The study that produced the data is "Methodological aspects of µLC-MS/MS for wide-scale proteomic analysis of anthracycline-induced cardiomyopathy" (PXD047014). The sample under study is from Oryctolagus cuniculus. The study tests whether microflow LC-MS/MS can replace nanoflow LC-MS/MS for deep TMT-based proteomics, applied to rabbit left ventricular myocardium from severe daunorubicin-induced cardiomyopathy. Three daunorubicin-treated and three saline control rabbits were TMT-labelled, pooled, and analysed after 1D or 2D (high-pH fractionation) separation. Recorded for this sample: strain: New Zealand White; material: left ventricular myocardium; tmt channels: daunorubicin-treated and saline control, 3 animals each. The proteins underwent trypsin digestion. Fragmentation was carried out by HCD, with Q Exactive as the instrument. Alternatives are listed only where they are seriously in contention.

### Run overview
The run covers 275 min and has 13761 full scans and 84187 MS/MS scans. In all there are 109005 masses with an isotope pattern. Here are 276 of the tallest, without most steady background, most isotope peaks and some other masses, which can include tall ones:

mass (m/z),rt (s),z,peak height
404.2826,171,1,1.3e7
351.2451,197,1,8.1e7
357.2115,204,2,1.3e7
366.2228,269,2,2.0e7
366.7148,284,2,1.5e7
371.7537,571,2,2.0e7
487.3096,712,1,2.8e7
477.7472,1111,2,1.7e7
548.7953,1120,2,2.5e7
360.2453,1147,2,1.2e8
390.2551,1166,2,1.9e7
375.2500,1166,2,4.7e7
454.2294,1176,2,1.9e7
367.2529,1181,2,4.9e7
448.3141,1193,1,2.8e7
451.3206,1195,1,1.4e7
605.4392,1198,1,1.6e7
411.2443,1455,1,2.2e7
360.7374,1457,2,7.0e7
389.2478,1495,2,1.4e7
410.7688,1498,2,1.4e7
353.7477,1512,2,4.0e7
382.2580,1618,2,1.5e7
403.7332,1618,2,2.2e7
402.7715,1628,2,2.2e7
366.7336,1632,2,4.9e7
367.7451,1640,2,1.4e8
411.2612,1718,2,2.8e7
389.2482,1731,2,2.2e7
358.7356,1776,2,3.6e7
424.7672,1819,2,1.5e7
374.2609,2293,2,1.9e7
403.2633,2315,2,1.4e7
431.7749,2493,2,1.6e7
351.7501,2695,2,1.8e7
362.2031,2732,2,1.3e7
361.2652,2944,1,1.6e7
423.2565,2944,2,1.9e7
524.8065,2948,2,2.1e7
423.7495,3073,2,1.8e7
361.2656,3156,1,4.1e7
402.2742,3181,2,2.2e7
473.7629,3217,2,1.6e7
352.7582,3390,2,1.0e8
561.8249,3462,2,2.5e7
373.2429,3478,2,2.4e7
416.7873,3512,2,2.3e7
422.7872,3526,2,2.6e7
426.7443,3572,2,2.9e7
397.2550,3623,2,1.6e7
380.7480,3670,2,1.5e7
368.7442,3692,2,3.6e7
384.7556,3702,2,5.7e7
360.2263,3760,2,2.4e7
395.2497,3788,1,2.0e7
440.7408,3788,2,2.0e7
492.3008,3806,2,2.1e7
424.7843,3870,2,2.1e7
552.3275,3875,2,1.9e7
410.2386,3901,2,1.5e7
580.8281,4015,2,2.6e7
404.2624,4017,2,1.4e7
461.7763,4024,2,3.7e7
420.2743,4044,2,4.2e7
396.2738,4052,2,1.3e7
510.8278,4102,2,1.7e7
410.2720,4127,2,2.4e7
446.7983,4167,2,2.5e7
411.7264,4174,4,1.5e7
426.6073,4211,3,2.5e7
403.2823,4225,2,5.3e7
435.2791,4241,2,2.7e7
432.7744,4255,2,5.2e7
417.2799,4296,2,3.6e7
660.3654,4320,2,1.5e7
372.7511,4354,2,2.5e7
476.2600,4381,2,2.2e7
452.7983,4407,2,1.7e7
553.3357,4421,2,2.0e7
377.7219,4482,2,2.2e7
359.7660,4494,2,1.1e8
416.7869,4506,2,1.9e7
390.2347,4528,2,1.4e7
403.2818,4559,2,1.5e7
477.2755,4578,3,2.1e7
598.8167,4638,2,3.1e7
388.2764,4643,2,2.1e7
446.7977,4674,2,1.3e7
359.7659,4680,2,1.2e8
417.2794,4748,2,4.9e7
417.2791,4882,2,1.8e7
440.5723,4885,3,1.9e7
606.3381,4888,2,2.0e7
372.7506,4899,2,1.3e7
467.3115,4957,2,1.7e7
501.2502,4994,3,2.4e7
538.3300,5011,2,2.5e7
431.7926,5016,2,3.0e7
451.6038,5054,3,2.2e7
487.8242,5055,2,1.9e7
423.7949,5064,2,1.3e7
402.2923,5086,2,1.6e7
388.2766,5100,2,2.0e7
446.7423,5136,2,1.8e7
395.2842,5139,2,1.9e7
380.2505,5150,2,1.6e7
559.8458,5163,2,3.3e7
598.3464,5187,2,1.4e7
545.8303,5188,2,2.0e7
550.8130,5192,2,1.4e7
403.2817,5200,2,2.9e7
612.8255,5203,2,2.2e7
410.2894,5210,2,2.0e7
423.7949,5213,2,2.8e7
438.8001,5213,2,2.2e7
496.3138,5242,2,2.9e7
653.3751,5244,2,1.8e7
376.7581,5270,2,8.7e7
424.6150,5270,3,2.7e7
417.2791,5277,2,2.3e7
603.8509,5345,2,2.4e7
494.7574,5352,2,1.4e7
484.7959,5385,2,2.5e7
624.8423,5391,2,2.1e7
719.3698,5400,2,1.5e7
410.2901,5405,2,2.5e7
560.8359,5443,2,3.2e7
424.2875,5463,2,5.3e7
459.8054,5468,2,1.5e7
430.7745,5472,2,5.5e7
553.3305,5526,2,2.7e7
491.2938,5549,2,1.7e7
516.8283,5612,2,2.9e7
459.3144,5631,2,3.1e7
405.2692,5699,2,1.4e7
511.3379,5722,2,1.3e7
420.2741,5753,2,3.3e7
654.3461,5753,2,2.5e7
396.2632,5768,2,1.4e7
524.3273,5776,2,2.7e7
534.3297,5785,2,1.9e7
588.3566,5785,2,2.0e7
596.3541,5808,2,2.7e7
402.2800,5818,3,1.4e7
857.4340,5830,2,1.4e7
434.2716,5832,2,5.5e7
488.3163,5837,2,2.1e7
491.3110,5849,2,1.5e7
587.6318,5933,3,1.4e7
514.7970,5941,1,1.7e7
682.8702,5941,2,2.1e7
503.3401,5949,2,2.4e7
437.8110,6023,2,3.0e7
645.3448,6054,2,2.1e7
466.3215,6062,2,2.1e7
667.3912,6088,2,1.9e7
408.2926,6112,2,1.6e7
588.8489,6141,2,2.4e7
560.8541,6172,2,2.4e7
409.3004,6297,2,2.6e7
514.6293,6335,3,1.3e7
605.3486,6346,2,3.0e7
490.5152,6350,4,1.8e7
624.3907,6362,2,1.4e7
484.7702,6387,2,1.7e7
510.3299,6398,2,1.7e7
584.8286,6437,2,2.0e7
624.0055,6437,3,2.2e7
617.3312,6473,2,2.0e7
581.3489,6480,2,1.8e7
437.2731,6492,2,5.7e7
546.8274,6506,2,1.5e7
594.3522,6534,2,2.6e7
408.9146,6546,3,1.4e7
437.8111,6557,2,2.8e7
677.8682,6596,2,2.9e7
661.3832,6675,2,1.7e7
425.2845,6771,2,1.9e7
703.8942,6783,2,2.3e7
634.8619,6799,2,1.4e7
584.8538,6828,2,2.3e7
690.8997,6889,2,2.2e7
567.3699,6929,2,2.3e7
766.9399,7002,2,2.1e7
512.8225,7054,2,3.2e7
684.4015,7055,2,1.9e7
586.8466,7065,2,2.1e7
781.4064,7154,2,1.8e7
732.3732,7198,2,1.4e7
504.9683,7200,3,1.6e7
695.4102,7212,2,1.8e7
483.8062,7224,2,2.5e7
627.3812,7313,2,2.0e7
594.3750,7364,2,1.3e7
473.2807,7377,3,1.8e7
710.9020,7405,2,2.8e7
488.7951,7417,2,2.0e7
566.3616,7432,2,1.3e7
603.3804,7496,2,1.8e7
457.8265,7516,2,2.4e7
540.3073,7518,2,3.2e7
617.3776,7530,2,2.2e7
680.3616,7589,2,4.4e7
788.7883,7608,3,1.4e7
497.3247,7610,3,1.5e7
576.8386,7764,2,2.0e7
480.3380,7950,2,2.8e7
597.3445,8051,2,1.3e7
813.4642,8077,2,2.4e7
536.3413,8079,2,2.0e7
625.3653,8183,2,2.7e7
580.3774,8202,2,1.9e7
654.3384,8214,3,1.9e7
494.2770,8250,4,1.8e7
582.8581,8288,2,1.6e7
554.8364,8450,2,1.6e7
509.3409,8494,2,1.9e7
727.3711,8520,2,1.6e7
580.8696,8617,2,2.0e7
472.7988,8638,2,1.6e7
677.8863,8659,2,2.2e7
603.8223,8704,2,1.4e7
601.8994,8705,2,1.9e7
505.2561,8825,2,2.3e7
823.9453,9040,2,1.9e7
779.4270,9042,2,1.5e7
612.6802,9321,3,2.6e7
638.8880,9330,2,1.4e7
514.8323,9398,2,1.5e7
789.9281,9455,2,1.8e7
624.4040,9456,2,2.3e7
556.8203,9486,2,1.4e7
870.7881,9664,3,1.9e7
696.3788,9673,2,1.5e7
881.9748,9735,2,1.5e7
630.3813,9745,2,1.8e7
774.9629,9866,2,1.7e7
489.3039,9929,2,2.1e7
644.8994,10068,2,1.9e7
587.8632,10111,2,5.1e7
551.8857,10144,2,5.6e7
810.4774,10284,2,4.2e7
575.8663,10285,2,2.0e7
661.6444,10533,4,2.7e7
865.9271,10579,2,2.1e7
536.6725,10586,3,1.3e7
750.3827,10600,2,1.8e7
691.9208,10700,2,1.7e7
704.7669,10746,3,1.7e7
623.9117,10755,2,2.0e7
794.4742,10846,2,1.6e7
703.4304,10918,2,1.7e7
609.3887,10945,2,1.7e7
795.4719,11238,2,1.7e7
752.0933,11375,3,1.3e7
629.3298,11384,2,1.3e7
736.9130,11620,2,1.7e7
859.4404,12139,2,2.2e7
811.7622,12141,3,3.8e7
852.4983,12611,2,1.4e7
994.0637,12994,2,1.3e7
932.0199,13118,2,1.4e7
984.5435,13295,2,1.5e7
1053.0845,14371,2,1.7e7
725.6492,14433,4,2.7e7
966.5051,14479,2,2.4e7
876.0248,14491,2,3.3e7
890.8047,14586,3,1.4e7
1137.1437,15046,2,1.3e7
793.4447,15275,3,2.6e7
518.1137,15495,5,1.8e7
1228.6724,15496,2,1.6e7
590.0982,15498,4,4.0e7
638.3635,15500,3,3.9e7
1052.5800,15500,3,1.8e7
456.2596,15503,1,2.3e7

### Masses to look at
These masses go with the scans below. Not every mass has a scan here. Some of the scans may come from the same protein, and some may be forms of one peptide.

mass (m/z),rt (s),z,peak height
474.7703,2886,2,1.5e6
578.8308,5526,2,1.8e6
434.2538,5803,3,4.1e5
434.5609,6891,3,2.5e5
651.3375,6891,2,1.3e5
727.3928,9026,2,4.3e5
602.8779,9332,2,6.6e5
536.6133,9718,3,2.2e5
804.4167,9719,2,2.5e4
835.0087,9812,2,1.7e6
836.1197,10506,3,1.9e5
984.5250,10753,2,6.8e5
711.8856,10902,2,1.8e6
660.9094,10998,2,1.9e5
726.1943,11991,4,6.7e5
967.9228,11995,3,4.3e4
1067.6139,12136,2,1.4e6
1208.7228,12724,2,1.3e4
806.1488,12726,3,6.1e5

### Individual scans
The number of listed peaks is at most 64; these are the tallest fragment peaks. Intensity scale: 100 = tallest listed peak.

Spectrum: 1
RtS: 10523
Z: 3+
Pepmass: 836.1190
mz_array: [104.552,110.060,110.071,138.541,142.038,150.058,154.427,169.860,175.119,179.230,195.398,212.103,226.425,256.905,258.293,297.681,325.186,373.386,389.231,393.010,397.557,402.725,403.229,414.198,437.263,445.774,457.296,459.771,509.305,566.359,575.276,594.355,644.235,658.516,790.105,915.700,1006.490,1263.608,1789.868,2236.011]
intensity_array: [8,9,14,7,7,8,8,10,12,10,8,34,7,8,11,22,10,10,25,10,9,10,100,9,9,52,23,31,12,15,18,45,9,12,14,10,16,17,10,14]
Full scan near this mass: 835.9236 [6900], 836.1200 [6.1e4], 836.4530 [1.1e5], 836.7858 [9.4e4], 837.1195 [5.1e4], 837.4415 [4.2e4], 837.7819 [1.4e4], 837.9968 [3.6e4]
Marked peaks: {"y1": 175.119, "y5": 575.276, "y9": 1006.490, "b3": 457.296, "b4": 594.355, "b4 2+": 297.681, "b6 2+": 403.229, "b7 2+": 459.771, "b8 2+": 509.305, "a4": 566.359, "internal-PN": 212.103, "internal-PNI": 325.186, "immonium H": 110.071}
Best candidate: (tmt)-VAGHPNIVINNAAGNFISPSER
Est. probability: 90%
Source protein: 2,4-dienoyl-CoA reductase [(3E)-enoyl-CoA-producing], mitochondrial (DECR1, G1SQS9)

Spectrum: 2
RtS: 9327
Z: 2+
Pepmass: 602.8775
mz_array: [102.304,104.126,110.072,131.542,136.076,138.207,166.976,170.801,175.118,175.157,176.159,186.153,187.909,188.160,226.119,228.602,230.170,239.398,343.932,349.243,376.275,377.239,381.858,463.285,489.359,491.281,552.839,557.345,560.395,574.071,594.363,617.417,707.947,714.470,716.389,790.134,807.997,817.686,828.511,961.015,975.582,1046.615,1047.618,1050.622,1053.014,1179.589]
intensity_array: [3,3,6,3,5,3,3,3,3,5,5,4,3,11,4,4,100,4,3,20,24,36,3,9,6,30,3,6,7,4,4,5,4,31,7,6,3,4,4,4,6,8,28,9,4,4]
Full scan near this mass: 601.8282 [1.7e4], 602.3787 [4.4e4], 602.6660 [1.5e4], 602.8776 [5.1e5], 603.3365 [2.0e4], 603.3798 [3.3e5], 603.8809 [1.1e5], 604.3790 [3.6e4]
Marked peaks: {"y1": 376.275, "y2": 489.359, "y3": 560.395, "y4": 617.417, "y5": 714.470, "y6": 828.511, "b1": 377.239, "b2": 491.281, "b5": 716.389, "a1": 349.243, "a2": 463.285, "precursor-NH3 2+": 594.363, "internal-PGA": 226.119, "intact tag": 230.170}
Best candidate: (tmt)-FNPGALK(tmt)
Est. probability: 99%
Source protein: LIM domain binding 3 (LDB3, A0A5F9D453)

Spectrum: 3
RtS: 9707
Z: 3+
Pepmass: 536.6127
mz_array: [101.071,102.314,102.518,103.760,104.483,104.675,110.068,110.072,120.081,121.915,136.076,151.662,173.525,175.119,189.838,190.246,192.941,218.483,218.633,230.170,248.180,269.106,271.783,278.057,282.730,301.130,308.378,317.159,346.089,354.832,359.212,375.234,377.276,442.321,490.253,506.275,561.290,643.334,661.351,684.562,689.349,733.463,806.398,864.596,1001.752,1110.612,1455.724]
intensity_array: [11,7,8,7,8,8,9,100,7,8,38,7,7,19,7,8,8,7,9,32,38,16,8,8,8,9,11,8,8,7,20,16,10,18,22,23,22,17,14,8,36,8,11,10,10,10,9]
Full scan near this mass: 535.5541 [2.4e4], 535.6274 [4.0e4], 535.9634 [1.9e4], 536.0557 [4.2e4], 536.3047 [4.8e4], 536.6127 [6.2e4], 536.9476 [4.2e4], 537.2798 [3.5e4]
Marked peaks: {"y1": 175.119, "y3": 375.234, "y4": 506.275, "y5": 643.334, "y6": 806.398, "b1": 359.212, "b2": 490.253, "b3": 561.290, "b4": 689.349, "a4": 661.351, "internal-HM": 269.106, "internal-YH": 301.130, "immonium Q": 101.071, "immonium H": 110.072, "immonium Y": 136.076, "intact tag": 230.170}
Best candidate: (tmt)-EMAQLYHMSLR
Est. probability: 99%
Source protein: LIM domain binding 3 (LDB3, A0A5F9D453)

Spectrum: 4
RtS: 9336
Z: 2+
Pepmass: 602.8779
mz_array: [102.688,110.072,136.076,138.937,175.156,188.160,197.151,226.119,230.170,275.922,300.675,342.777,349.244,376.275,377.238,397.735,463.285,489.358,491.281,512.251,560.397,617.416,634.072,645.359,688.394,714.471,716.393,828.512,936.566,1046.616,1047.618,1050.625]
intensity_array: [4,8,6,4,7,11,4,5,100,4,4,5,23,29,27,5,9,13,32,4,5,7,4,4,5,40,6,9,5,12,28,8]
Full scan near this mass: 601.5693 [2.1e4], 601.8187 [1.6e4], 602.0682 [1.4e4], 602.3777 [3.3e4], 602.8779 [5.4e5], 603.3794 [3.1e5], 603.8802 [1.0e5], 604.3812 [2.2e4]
Same precursor as scan 2 and at about the same time. Recurring here: scan 2's b2, b5, y1, y2, y3, y4, y5 and y6.
Marked peaks: {"y1": 376.275, "y2": 489.358, "y3": 560.397, "y4": 617.416, "y5": 714.471, "y6": 828.512, "b1": 377.238, "b2": 491.281, "b4": 645.359, "b5": 716.393, "a1": 349.244, "a2": 463.285, "a5": 688.394, "internal-PGA": 226.119, "intact tag": 230.170}
Best candidate: (tmt)-FNPGALK(tmt)
Est. probability: 99%
Source protein: LIM domain binding 3 (LDB3, A0A5F9D453)

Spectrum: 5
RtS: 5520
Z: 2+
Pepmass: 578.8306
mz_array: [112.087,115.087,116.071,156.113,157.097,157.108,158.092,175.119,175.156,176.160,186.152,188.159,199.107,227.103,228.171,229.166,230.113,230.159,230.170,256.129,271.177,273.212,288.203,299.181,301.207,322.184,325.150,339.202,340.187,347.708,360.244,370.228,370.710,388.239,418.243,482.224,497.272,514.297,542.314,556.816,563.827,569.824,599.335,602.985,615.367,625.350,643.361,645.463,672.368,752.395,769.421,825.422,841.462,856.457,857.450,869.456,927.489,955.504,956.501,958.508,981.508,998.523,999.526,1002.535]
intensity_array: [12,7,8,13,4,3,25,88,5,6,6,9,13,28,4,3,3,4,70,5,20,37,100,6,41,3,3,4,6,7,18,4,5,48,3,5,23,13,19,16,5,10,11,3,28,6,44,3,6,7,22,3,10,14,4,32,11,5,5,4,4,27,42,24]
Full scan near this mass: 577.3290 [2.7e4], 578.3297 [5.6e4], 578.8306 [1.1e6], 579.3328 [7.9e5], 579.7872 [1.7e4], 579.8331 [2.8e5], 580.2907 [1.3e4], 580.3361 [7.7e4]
Marked peaks: {"y1": 175.119, "y2": 288.203, "y4": 514.297, "y6": 672.368, "y7": 769.421, "y8": 856.457, "b1": 301.207, "b2": 388.239, "b4": 542.314, "b5": 643.361, "b7": 869.456, "y1-H2O": 157.108, "y1-NH3": 158.092, "y2-NH3": 271.177, "y4-NH3": 497.272, "y7-NH3": 752.395, "b2-H2O": 370.228, "b5-H2O": 625.350, "a1": 273.212, "a2": 360.244, "a5": 615.367, "a7": 841.462, "precursor-H2O 2+": 569.824, "internal-TP": 199.107, "internal-PE": 227.103, "internal-PGT": 256.129, "internal-PEL": 340.187, "internal-PGTPE": 482.224, "immonium R-NH3": 112.087, "intact tag": 230.170}
Best candidate: (tmt)-ASPGTPELR
Est. probability: 99%
Source protein: LIM domain binding 3 (LDB3, A0A5F9D453)

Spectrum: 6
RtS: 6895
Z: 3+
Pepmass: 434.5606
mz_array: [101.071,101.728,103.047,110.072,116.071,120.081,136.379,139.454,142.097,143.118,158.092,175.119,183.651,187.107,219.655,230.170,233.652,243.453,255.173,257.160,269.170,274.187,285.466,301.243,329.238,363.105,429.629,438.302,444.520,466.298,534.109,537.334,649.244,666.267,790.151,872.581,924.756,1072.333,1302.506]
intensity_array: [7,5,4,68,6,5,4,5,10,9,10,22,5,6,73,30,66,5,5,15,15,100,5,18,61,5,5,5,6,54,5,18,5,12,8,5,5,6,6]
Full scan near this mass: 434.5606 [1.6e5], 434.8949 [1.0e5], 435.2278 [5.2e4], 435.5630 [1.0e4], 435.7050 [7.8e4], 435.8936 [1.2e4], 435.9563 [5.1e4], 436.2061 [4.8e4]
Marked peaks: {"y1": 175.119, "y2": 274.187, "y5": 666.267, "b1": 329.238, "b2": 466.298, "b2 2+": 233.652, "b3": 537.334, "b3 2+": 269.170, "y1-NH3": 158.092, "y2-NH3": 257.160, "y5-NH3": 649.244, "a1": 301.243, "a2": 438.302, "immonium Q": 101.071, "immonium H": 110.072, "intact tag": 230.170}
Best candidate: (tmt)-VHAVQC(mmts)DVR
Est. probability: 99%
Source protein: 2,4-dienoyl-CoA reductase [(3E)-enoyl-CoA-producing], mitochondrial (DECR1, G1SQS9)

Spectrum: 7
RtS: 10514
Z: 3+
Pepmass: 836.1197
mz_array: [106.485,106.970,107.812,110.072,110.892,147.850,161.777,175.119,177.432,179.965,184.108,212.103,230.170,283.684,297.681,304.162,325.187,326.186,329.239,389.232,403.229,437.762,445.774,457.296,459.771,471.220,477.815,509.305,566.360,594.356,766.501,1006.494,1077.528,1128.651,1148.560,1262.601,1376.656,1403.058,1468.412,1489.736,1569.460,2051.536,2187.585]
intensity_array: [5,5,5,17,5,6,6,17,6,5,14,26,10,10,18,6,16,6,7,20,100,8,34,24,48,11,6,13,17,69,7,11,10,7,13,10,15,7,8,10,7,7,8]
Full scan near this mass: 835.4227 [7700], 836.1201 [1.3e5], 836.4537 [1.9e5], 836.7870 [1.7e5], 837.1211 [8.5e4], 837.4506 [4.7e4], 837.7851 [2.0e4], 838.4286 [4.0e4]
The same precursor as scan 1 and at about the same time. The peaks in common include that scan's b3, b4, b4 2+, b6 2+, b7 2+, b8 2+, y1 and y9.
Marked peaks: {"y1": 175.119, "y2": 304.162, "y9": 1006.494, "y10": 1077.528, "y11": 1148.560, "y12": 1262.601, "y13": 1376.656, "y14": 1489.736, "b1": 329.239, "b3": 457.296, "b4": 594.356, "b4 2+": 297.681, "b6 2+": 403.229, "b7 2+": 459.771, "b8 2+": 509.305, "y4-NH3": 471.220, "a4": 566.360, "internal-PN-CO": 184.108, "internal-PN": 212.103, "internal-PNI": 325.187, "immonium H": 110.072, "intact tag": 230.170}
Best candidate: (tmt)-VAGHPNIVINNAAGNFISPSER
Est. probability: 99%
Source protein: 2,4-dienoyl-CoA reductase [(3E)-enoyl-CoA-producing], mitochondrial (DECR1, G1SQS9)

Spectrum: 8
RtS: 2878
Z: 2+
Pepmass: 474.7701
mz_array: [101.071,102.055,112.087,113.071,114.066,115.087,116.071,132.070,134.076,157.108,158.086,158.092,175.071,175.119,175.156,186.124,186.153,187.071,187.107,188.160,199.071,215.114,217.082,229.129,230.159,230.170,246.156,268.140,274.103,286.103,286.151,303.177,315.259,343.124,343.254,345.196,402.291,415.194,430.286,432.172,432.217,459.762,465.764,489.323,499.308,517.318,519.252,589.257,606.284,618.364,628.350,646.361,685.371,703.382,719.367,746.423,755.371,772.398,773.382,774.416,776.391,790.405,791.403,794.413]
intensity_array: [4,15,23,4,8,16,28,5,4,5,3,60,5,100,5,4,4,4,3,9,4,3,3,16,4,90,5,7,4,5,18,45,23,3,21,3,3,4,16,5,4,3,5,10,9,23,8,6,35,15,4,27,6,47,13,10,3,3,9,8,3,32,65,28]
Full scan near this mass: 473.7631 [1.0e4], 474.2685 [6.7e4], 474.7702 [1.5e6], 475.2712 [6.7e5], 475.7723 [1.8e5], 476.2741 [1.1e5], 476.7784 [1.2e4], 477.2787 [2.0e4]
Marked peaks: {"y1": 175.119, "y2": 246.156, "y3": 303.177, "y4": 432.217, "y5": 519.252, "y6": 606.284, "b1": 343.254, "b2": 430.286, "b3": 517.318, "b4": 646.361, "b5": 703.382, "b6": 774.416, "y1-H2O": 157.108, "y1-NH3": 158.092, "y2-NH3": 229.129, "y3-NH3": 286.151, "y4-NH3": 415.194, "y6-NH3": 589.257, "b3-H2O": 499.308, "b4-H2O": 628.350, "b5-H2O": 685.371, "a1": 315.259, "a2": 402.291, "a3": 489.323, "a4": 618.364, "a6": 746.423, "precursor-H2O 2+": 465.764, "internal-SS": 175.071, "internal-EG": 187.071, "internal-SE-H2O": 199.071, "internal-SE": 217.082, "internal-SEG": 274.103, "immonium E": 102.055, "immonium R-NH3": 112.087, "intact tag": 230.170}
Best candidate: (tmt)-ISSEGAR
Est. probability: 99%
Source protein: LIM domain binding 3 (LDB3, A0A5F9D453)

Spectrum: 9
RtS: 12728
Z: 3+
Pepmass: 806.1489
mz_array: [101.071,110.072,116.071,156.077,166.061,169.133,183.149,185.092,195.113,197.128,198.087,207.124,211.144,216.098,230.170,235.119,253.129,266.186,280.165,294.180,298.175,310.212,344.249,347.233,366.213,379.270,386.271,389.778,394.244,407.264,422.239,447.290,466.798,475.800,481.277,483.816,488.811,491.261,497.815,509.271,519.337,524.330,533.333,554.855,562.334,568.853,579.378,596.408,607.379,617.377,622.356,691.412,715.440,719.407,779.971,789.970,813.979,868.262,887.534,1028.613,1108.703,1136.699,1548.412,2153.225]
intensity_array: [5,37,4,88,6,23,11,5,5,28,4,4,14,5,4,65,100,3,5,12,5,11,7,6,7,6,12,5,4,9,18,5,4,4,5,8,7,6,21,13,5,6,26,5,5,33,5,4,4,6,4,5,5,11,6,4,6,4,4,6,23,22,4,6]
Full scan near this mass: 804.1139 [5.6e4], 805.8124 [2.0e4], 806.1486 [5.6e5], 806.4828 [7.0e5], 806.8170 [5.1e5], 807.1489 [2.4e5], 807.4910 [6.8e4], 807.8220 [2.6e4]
Marked peaks: {"y1": 156.077, "y2": 253.129, "y3": 366.213, "y5": 562.334, "b1": 386.271, "b3": 596.408, "b4 2+": 347.233, "b6 2+": 447.290, "b7 2+": 497.815, "b8 2+": 533.333, "b9": 1136.699, "b9 2+": 568.853, "b10 2+": 617.377, "b12 2+": 715.440, "y2-H2O": 235.119, "b3-NH3": 579.378, "b7-H2O 2+": 488.811, "b8-H2O 2+": 524.330, "b14-H2O 2+": 813.979, "a9": 1108.703, "internal-PV-CO": 169.133, "internal-PI-CO": 183.149, "internal-SP": 185.092, "internal-PP": 195.113, "internal-PV": 197.128, "internal-QS-H2O": 198.087, "internal-PI": 211.144, "internal-QS": 216.098, "internal-PIS-H2O": 280.165, "internal-PPV": 294.180, "internal-PIS": 298.175, "internal-LPV": 310.212, "internal-PLPV": 407.264, "internal-PPVQ": 422.239, "internal-PPVQS": 509.271, "internal-PVQSPL": 622.356, "immonium Q": 101.071, "immonium H": 110.072, "intact tag": 230.170}
Best candidate: (tmt)-RPIPISTAAPPVQSPLPVIPH
Est. probability: 99%
Source protein: LIM domain binding 3 (LDB3, A0A5F9D453)

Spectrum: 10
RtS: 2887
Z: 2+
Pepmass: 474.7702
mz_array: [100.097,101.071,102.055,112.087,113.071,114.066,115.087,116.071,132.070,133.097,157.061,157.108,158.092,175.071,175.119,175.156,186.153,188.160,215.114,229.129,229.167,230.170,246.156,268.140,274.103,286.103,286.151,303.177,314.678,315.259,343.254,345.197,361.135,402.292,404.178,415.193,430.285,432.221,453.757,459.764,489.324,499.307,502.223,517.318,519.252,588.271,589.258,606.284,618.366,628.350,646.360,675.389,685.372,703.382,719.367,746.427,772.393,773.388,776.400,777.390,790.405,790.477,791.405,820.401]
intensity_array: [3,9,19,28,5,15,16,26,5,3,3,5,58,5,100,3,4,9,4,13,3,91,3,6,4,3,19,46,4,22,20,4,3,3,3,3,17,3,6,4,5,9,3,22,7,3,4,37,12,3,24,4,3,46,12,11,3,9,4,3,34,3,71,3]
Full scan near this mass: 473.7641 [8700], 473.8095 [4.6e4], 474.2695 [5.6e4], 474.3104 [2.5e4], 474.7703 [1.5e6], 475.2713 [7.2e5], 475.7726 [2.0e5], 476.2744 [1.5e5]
Same precursor as scan 8 and at about the same time. Shared peaks include that scan's b4, b5, y1, y2, y3, y4, y5 and y6.
Marked peaks: {"y1": 175.119, "y2": 246.156, "y3": 303.177, "y4": 432.221, "y5": 519.252, "y6": 606.284, "b1": 343.254, "b2": 430.285, "b3": 517.318, "b4": 646.360, "b5": 703.382, "y1-H2O": 157.108, "y1-NH3": 158.092, "y2-NH3": 229.129, "y3-NH3": 286.151, "y4-NH3": 415.193, "y5-NH3": 502.223, "y6-H2O": 588.271, "y6-NH3": 589.258, "b3-H2O": 499.307, "b4-H2O": 628.350, "b5-H2O": 685.372, "a1": 315.259, "a2": 402.292, "a3": 489.324, "a4": 618.366, "a5": 675.389, "internal-SS-H2O": 157.061, "internal-SS": 175.071, "internal-SEG": 274.103, "internal-SSEG": 361.135, "immonium E": 102.055, "immonium R-NH3": 112.087, "intact tag": 230.170}
Best candidate: (tmt)-ISSEGAR
Est. probability: 99%
Source protein: LIM domain binding 3 (LDB3, A0A5F9D453)

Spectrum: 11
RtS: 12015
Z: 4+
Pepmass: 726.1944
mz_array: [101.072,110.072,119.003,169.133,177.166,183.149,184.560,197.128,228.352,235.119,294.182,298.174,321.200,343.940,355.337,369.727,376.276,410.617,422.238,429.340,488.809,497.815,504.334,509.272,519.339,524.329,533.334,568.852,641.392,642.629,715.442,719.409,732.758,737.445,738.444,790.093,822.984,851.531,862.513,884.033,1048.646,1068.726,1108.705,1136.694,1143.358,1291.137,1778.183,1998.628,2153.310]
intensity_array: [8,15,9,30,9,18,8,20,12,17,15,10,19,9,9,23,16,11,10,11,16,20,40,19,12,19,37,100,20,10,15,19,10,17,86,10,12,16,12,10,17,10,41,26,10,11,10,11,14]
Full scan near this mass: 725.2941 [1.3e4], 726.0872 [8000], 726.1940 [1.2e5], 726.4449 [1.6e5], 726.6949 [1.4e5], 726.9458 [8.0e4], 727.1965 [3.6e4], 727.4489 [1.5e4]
Against scan 9, the neutral mass is about 485.32 Da heavier. The peaks in common include scan 9's b7 2+, b8 2+, b9, b9 2+ and b12 2+. Moved by the same mass: scan 9's y1 to 641.392 (y3 here), y2 to 738.444 (y4 here), y3 to 851.531 (y5 here).
Marked peaks: {"y1": 376.276, "y2": 504.334, "y3": 641.392, "y3 2+": 321.200, "y4": 738.444, "y4 2+": 369.727, "y5": 851.531, "y7 2+": 524.329, "b7 2+": 497.815, "b8 2+": 533.334, "b9": 1136.694, "b9 2+": 568.852, "b12 2+": 715.442, "b14 2+": 822.984, "b7-H2O 2+": 488.809, "b15-H2O 2+": 862.513, "a9": 1108.705, "internal-PV-CO": 169.133, "internal-PV": 197.128, "internal-PH": 235.119, "internal-PPV": 294.182, "internal-PIS": 298.174, "internal-PPVQ": 422.238, "internal-PPVQS": 509.272, "immonium Q": 101.072, "immonium H": 110.072}
Best candidate: (tmt)-RPIPISTAAPPVQSPLPVIPHQK(tmt)
Est. probability: 99%
Source protein: LIM domain binding 3 (LDB3, A0A5F9D453)

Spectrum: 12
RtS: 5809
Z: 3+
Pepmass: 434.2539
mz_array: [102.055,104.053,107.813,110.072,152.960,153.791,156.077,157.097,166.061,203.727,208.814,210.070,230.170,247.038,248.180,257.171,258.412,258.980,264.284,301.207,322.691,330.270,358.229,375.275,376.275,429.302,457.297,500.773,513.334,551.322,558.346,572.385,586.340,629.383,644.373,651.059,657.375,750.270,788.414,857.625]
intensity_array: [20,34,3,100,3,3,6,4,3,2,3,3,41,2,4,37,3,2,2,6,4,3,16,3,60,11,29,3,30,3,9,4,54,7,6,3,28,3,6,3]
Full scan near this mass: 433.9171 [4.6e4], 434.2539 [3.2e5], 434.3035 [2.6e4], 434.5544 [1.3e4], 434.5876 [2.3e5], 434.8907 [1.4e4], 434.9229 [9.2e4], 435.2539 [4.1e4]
Marked peaks: {"y1": 376.275, "y2": 513.334, "y2 2+": 257.171, "y3": 644.373, "y3 2+": 322.691, "y7 2+": 500.773, "b1": 301.207, "b2": 358.229, "b3": 457.297, "b4": 586.340, "b5": 657.375, "b6": 788.414, "a3": 429.302, "a4": 558.346, "a5": 629.383, "internal-GV": 157.097, "immonium E": 102.055, "immonium M": 104.053, "immonium H": 110.072, "intact tag": 230.170}
Best candidate: (tmt)-AGVEAMHK(tmt)
Est. probability: 99%
Source protein: 2,4-dienoyl-CoA reductase [(3E)-enoyl-CoA-producing], mitochondrial (DECR1, G1SQS9)

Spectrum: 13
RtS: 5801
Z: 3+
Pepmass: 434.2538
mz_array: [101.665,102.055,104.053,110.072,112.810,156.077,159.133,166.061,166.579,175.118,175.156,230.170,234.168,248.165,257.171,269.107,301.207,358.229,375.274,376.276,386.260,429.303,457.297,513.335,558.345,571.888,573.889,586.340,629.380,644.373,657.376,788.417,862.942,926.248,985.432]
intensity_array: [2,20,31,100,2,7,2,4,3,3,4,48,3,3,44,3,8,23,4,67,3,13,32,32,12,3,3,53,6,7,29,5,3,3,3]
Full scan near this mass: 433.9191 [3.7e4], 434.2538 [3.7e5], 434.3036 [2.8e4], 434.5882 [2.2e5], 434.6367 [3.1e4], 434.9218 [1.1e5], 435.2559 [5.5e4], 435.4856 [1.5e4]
Same precursor as scan 12 and at about the same time. Recurring here: that scan's b3, b4, b5, b6, y1, y2, y2 2+ and y3.
Marked peaks: {"y1": 376.276, "y2": 513.335, "y2 2+": 257.171, "y3": 644.373, "b1": 301.207, "b2": 358.229, "b3": 457.297, "b4": 586.340, "b5": 657.376, "b6": 788.417, "a3": 429.303, "a4": 558.345, "a5": 629.380, "internal-MH": 269.107, "immonium E": 102.055, "immonium M": 104.053, "immonium H": 110.072, "intact tag": 230.170}
Best candidate: (tmt)-AGVEAMHK(tmt)
Est. probability: 99%
Source protein: 2,4-dienoyl-CoA reductase [(3E)-enoyl-CoA-producing], mitochondrial (DECR1, G1SQS9)

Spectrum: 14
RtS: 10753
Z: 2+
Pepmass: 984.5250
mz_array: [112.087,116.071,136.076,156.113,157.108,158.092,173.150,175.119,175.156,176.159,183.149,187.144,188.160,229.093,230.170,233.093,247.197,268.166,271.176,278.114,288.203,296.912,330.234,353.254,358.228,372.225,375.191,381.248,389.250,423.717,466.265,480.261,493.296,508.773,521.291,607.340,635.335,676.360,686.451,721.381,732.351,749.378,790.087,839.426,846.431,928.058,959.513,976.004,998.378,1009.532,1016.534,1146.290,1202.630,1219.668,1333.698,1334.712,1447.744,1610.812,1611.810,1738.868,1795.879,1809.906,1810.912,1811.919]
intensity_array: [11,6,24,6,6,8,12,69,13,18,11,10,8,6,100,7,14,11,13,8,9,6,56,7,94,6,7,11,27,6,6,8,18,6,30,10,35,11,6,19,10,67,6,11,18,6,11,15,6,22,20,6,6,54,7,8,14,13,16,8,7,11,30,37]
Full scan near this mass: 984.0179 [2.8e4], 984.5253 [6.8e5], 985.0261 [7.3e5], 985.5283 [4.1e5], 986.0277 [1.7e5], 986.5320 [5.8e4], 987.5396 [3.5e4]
Marked peaks: {"y1": 175.119, "y2": 288.203, "y3": 389.250, "y6": 676.360, "y7": 839.426, "y9": 1009.532, "y11": 1219.668, "y12": 1333.698, "y13": 1447.744, "y14": 1610.812, "b1": 358.228, "b2": 521.291, "b3": 635.335, "b4": 749.378, "b5": 846.431, "b6": 959.513, "b7": 1016.534, "y1-H2O": 157.108, "y1-NH3": 158.092, "y2-NH3": 271.176, "y3-NH3": 372.225, "y11-NH3": 1202.630, "b4-NH3": 732.351, "a1": 330.234, "a2": 493.296, "a3": 607.340, "a4": 721.381, "precursor-NH3 2+": 976.004, "internal-NN": 229.093, "internal-PIG": 268.166, "internal-YN": 278.114, "internal-PIGL": 381.248, "immonium R-NH3": 112.087, "immonium Y": 136.076, "intact tag": 230.170, "y12 isotope": 1334.712, "y14 isotope": 1611.810}
Best candidate: (tmt)-QYNNPIGLYSAETLR
Est. probability: 99%
Source protein: LIM domain binding 3 (LDB3, A0A5F9D453)

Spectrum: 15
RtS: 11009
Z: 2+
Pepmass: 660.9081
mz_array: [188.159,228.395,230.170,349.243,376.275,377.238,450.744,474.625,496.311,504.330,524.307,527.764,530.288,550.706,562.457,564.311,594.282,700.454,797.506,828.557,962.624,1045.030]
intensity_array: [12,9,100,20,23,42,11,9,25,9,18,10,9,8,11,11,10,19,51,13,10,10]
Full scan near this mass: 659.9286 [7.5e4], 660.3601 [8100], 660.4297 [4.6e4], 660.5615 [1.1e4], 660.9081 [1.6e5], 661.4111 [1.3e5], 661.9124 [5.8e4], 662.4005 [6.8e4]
Marked peaks: {"y1": 376.275, "y2": 504.330, "y4": 700.454, "y5": 797.506, "b1": 377.238, "b2": 524.307, "a1": 349.243, "a2": 496.311, "intact tag": 230.170}
Best candidate: (tmt)-FFPPVQK(tmt)
Est. probability: 90%
Source protein: 2,4-dienoyl-CoA reductase [(3E)-enoyl-CoA-producing], mitochondrial (DECR1, G1SQS9)

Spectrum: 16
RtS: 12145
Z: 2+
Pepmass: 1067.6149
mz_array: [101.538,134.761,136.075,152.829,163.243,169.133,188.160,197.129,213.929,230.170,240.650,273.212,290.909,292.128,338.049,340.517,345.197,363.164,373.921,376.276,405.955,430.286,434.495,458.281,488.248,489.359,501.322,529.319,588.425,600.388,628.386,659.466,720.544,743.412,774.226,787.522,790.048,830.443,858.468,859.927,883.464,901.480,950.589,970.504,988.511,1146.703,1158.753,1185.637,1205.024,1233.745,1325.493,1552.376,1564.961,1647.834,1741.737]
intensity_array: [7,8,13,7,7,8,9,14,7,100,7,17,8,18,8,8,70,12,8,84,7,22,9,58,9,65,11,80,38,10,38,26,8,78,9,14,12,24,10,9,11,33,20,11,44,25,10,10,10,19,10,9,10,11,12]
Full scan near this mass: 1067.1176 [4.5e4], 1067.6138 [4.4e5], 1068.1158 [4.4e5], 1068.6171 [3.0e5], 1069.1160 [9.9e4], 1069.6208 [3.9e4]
Marked peaks: {"y1": 376.276, "y2": 489.359, "y3": 588.425, "y4": 659.466, "y5": 787.522, "y6": 950.589, "y8": 1146.703, "y9": 1233.745, "b1": 345.197, "b2": 458.281, "b3": 529.319, "b4": 628.386, "b5": 743.412, "b6": 830.443, "b7": 901.480, "b8": 988.511, "b7-H2O": 883.464, "b8-H2O": 970.504, "a2": 430.286, "a3": 501.322, "a4": 600.388, "internal-PV-CO": 169.133, "internal-PV": 197.129, "internal-YQ": 292.128, "internal-YQA": 363.164, "internal-PVYQ": 488.248, "immonium Y": 136.075, "intact tag": 230.170}
Best candidate: (tmt)-DLAVDSASPVYQAVIK(tmt)
Est. probability: 99%
Source protein: LIM domain binding 3 (LDB3, A0A5F9D453)

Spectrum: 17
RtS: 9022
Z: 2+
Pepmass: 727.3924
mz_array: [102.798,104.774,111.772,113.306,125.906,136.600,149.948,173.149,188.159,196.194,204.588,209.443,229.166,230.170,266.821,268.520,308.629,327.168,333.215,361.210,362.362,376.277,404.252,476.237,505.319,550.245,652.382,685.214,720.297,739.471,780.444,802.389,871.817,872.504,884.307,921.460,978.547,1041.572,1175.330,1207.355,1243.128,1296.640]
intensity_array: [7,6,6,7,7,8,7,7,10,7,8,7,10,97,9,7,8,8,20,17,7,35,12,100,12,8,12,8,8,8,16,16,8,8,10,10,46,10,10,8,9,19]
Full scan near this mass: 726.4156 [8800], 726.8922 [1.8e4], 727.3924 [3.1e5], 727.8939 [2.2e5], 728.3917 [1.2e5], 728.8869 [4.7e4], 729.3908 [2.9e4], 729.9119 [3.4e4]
Marked peaks: {"y1": 376.277, "y2": 505.319, "y3": 652.382, "y5": 780.444, "y7": 978.547, "b1": 361.210, "b2": 476.237, "b6": 802.389, "a1": 333.215, "internal-PTGA": 327.168, "intact tag": 230.170}
Best candidate: (tmt)-MDPTGAFEK(tmt)
Est. probability: 90%
Source protein: 2,4-dienoyl-CoA reductase [(3E)-enoyl-CoA-producing], mitochondrial (DECR1, G1SQS9)

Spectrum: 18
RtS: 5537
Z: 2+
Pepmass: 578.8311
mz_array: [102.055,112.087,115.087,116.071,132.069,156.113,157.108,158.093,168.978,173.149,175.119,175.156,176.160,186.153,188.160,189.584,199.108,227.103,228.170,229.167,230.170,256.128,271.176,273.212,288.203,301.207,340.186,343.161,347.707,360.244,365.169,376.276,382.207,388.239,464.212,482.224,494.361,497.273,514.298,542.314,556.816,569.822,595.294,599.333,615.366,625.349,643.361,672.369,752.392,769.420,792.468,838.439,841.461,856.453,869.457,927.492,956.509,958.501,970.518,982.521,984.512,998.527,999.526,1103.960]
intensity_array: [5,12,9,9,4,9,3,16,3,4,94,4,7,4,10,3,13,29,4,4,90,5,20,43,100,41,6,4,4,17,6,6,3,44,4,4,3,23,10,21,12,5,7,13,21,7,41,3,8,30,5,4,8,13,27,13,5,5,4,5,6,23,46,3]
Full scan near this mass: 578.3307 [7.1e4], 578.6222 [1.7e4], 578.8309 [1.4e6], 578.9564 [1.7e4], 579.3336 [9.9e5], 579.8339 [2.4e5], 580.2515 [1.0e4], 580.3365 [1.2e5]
Same precursor as scan 5 and at about the same time. Shared peaks include scan 5's b5, b7, y1, y2, y4, y6, y7 and y8.
Marked peaks: {"y1": 175.119, "y2": 288.203, "y4": 514.298, "y6": 672.369, "y7": 769.420, "y8": 856.453, "b1": 301.207, "b2": 388.239, "b4": 542.314, "b5": 643.361, "b7": 869.457, "y1-H2O": 157.108, "y1-NH3": 158.093, "y2-NH3": 271.176, "y4-NH3": 497.273, "y7-NH3": 752.392, "y8-H2O": 838.439, "b5-H2O": 625.349, "a1": 273.212, "a2": 360.244, "a5": 615.366, "a7": 841.461, "precursor-H2O 2+": 569.822, "internal-TP": 199.108, "internal-PE": 227.103, "internal-PGT": 256.128, "internal-PEL": 340.186, "internal-SPGT": 343.161, "internal-PGTPE": 482.224, "immonium E": 102.055, "immonium R-NH3": 112.087, "intact tag": 230.170}
Best candidate: (tmt)-ASPGTPELR
Est. probability: 99%
Source protein: LIM domain binding 3 (LDB3, A0A5F9D453)

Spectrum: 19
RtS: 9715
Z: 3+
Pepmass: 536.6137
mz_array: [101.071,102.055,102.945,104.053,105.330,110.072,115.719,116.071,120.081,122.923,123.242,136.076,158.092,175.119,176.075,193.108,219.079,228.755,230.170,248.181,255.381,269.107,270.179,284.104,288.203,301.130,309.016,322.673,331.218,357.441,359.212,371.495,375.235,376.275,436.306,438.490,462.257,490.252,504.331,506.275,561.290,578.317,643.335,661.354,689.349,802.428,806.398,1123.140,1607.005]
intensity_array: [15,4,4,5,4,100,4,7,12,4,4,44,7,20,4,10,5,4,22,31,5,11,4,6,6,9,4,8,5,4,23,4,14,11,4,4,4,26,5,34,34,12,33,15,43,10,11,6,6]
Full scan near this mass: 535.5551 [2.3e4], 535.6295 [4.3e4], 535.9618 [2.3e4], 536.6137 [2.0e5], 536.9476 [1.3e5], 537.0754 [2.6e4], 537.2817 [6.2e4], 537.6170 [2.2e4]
Same precursor as scan 3 and at about the same time. Shared peaks include that scan's b2, b3, b4, y1, y3, y4, y5 and y6.
Marked peaks: {"y1": 175.119, "y2": 288.203, "y3": 375.235, "y4": 506.275, "y5": 643.335, "y6": 806.398, "b1": 359.212, "b2": 490.252, "b3": 561.290, "b4": 689.349, "b5": 802.428, "y1-NH3": 158.092, "a1": 331.218, "a2": 462.257, "a4": 661.354, "internal-MS": 219.079, "internal-HM": 269.107, "internal-YH": 301.130, "immonium Q": 101.071, "immonium E": 102.055, "immonium M": 104.053, "immonium H": 110.072, "immonium Y": 136.076, "intact tag": 230.170}
Best candidate: (tmt)-EMAQLYHMSLR
Est. probability: 99%
Source protein: LIM domain binding 3 (LDB3, A0A5F9D453)

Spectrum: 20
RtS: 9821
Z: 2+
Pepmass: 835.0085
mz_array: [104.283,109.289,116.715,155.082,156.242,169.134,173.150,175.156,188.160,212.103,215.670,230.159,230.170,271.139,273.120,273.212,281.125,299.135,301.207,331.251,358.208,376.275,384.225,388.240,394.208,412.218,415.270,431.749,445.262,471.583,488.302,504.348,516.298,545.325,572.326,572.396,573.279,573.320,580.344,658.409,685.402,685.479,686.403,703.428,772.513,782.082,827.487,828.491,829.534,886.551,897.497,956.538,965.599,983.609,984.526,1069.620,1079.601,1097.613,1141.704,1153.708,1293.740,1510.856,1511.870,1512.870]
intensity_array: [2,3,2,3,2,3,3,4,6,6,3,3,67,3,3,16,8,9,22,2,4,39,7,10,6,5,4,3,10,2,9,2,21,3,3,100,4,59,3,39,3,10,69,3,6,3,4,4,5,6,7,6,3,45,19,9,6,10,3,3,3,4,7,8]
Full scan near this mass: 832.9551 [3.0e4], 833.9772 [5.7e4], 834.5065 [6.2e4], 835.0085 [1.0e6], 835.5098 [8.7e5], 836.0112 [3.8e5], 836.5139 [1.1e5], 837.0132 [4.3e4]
Marked peaks: {"y1": 376.275, "y3": 572.396, "y4": 685.479, "y5": 772.513, "y6": 829.534, "y7": 886.551, "y8": 983.609, "y10": 1153.708, "b1": 301.207, "b2": 388.240, "b3": 445.262, "b4": 516.298, "b5": 573.320, "b6": 686.403, "b9": 897.497, "b10": 984.526, "b11": 1097.613, "b13": 1293.740, "y8-H2O": 965.599, "b11-H2O": 1079.601, "a1": 273.212, "a4": 488.302, "a5": 545.325, "a6": 658.409, "a10": 956.538, "a11": 1069.620, "internal-PG": 155.082, "internal-PGG": 212.103, "internal-SGAG": 273.120, "internal-PGGS": 299.135, "internal-PGGSL": 412.218, "intact tag": 230.170}
Best candidate: (tmt)-ASGAGLPGGSLPVK(tmt)
Est. probability: 99%
Source protein: a variant or close relative of LIM domain binding 3 (LDB3, A0A5F9D453)

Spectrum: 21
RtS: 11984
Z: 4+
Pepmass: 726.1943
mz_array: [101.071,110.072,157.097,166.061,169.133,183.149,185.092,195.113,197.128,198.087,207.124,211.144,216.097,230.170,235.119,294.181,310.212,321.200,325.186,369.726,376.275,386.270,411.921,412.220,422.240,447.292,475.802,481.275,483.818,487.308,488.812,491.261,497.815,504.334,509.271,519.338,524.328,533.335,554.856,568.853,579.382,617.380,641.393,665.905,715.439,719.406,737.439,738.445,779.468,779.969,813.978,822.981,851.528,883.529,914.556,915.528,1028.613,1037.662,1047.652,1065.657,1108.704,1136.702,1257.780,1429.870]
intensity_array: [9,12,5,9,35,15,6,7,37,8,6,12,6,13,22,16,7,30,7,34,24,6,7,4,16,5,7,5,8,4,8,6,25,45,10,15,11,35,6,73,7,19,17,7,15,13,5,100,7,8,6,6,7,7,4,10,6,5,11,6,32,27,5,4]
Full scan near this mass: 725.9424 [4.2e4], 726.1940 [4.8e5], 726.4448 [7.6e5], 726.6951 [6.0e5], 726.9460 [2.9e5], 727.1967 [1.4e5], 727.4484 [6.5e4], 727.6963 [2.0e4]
Same precursor as scan 11. Recurring here: scan 11's y1, y2, y3, y3 2+, y4, y4 2+, y5 and y7 2+.
Marked peaks: {"y1": 376.275, "y2": 504.334, "y3": 641.393, "y3 2+": 321.200, "y4": 738.445, "y4 2+": 369.726, "y5": 851.528, "y6 2+": 475.802, "y7": 1047.652, "y7 2+": 524.328, "y9": 1257.780, "y14 2+": 883.529, "b1": 386.270, "b6 2+": 447.292, "b7 2+": 497.815, "b8": 1065.657, "b8 2+": 533.335, "b9": 1136.702, "b9 2+": 568.853, "b10 2+": 617.380, "b11 2+": 665.905, "b12": 1429.870, "b12 2+": 715.439, "b13 2+": 779.468, "b14 2+": 822.981, "y2-NH3": 487.308, "b3-NH3": 579.382, "b7-H2O 2+": 488.812, "b14-H2O 2+": 813.978, "a8": 1037.662, "a9": 1108.704, "internal-SP-CO": 157.097, "internal-PV-CO": 169.133, "internal-PI-CO": 183.149, "internal-SP": 185.092, "internal-PP": 195.113, "internal-PV": 197.128, "internal-QS-H2O": 198.087, "internal-PH-CO": 207.124, "internal-PI": 211.144, "internal-QS": 216.097, "internal-PH": 235.119, "internal-PPV": 294.181, "internal-LPV": 310.212, "internal-PVQ": 325.186, "internal-PVQS": 412.220, "internal-PPVQ": 422.240, "internal-PPVQS": 509.271, "immonium Q": 101.071, "immonium H": 110.072, "intact tag": 230.170, "b13 2+ isotope": 779.969}
Best candidate: (tmt)-RPIPISTAAPPVQSPLPVIPHQK(tmt)
Est. probability: 99%
Source protein: LIM domain binding 3 (LDB3, A0A5F9D453)

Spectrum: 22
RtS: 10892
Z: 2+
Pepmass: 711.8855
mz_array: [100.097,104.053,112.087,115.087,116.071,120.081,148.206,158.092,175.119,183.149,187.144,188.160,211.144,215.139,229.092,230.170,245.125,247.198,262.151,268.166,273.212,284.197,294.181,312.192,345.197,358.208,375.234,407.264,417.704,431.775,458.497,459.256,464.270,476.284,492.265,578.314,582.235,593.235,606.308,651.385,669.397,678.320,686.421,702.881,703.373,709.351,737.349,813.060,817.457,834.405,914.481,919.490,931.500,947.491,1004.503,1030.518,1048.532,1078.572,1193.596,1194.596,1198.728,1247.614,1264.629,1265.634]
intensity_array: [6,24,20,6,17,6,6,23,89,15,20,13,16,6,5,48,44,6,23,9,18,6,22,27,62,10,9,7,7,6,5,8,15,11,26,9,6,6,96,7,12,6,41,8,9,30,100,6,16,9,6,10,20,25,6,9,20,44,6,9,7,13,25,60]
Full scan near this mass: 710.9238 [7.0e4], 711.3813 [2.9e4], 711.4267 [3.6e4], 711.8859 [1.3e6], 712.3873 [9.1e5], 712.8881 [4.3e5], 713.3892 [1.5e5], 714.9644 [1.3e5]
Marked peaks: {"y1": 175.119, "y2": 262.151, "y3": 375.234, "y4": 476.284, "y6": 686.421, "y7": 817.457, "y8": 931.500, "y9": 1078.572, "b1": 345.197, "b2": 492.265, "b3": 606.308, "b4": 737.349, "b5": 834.405, "b6": 947.491, "b7": 1048.532, "y1-NH3": 158.092, "y2-NH3": 245.125, "y3-NH3": 358.208, "y4-NH3": 459.256, "y6-NH3": 669.397, "y8-NH3": 914.481, "b7-H2O": 1030.518, "a2": 464.270, "a3": 578.314, "a4": 709.351, "a6": 919.490, "precursor-H2O 2+": 702.881, "precursor-NH3 2+": 703.373, "internal-PL-CO": 183.149, "internal-LT-CO": 187.144, "internal-PL": 211.144, "internal-LT": 215.139, "internal-PLT-H2O": 294.181, "internal-PLT": 312.192, "immonium M": 104.053, "immonium R-NH3": 112.087, "immonium F": 120.081, "intact tag": 230.170}
Best candidate: (tmt)-DFNMPLTISR
Est. probability: 99%
Source protein: LIM domain binding 3 (LDB3, A0A5F9D453)

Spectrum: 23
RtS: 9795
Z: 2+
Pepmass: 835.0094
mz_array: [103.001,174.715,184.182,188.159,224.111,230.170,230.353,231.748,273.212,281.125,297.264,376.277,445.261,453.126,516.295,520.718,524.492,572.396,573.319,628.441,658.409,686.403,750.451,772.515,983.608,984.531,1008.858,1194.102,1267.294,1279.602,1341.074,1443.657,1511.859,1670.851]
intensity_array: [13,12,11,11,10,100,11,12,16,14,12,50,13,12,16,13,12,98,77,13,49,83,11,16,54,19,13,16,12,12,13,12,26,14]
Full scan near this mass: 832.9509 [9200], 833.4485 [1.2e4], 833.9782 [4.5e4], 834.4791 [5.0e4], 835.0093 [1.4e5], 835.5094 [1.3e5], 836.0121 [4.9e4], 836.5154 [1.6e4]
Same precursor as scan 20 and at about the same time. Shared peaks include that scan's b4, b5, b6, b10, y1, y3, y5 and y8.
Marked peaks: {"y1": 376.277, "y3": 572.396, "y5": 772.515, "y8": 983.608, "b3": 445.261, "b4": 516.295, "b5": 573.319, "b6": 686.403, "b10": 984.531, "a1": 273.212, "a6": 658.409, "intact tag": 230.170}
Best candidate: (tmt)-ASGAGLPGGSLPVK(tmt)
Est. probability: 99%
Source protein: a variant or close relative of LIM domain binding 3 (LDB3, A0A5F9D453)

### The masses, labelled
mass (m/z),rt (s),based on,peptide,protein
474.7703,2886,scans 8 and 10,(tmt)-ISSEGAR,LDB3
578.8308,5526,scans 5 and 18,(tmt)-ASPGTPELR,LDB3
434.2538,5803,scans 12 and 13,(tmt)-AGVEAMHK(tmt),DECR1
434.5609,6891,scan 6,(tmt)-VHAVQC(mmts)DVR,DECR1
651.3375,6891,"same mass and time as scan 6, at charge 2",(tmt)-VHAVQC(mmts)DVR,DECR1
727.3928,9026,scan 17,(tmt)-MDPTGAFEK(tmt),DECR1
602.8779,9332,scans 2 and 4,(tmt)-FNPGALK(tmt),LDB3
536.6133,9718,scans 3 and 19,(tmt)-EMAQLYHMSLR,LDB3
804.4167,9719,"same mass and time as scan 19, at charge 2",(tmt)-EMAQLYHMSLR,LDB3
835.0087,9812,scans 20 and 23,(tmt)-ASGAGLPGGSLPVK(tmt),a variant or close relative of LDB3
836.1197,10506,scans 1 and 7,(tmt)-VAGHPNIVINNAAGNFISPSER,DECR1
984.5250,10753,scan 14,(tmt)-QYNNPIGLYSAETLR,LDB3
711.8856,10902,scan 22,(tmt)-DFNMPLTISR,LDB3
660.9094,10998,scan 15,(tmt)-FFPPVQK(tmt),DECR1
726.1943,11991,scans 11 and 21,(tmt)-RPIPISTAAPPVQSPLPVIPHQK(tmt),LDB3
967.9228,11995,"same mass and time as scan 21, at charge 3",(tmt)-RPIPISTAAPPVQSPLPVIPHQK(tmt),LDB3
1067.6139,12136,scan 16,(tmt)-DLAVDSASPVYQAVIK(tmt),LDB3
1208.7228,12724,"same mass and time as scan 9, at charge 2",(tmt)-RPIPISTAAPPVQSPLPVIPH,LDB3
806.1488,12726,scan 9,(tmt)-RPIPISTAAPPVQSPLPVIPH,LDB3

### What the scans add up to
- Scans 1, 6, 7, 12, 13, 15 and 17: 5 peptides of 2,4-dienoyl-CoA reductase [(3E)-enoyl-CoA-producing], mitochondrial (DECR1, G1SQS9). These scans cover residues 43-49, 111-119, 134-155, 215-222 and 252-260 of its 335 residues.
- Scans 2, 3, 4, 5, 8, 9, 10, 11, 14, 16, 18, 19, 20, 21, 22 and 23: 10 peptides of LIM domain binding 3 (LDB3, A0A5F9D453) or of its close relatives.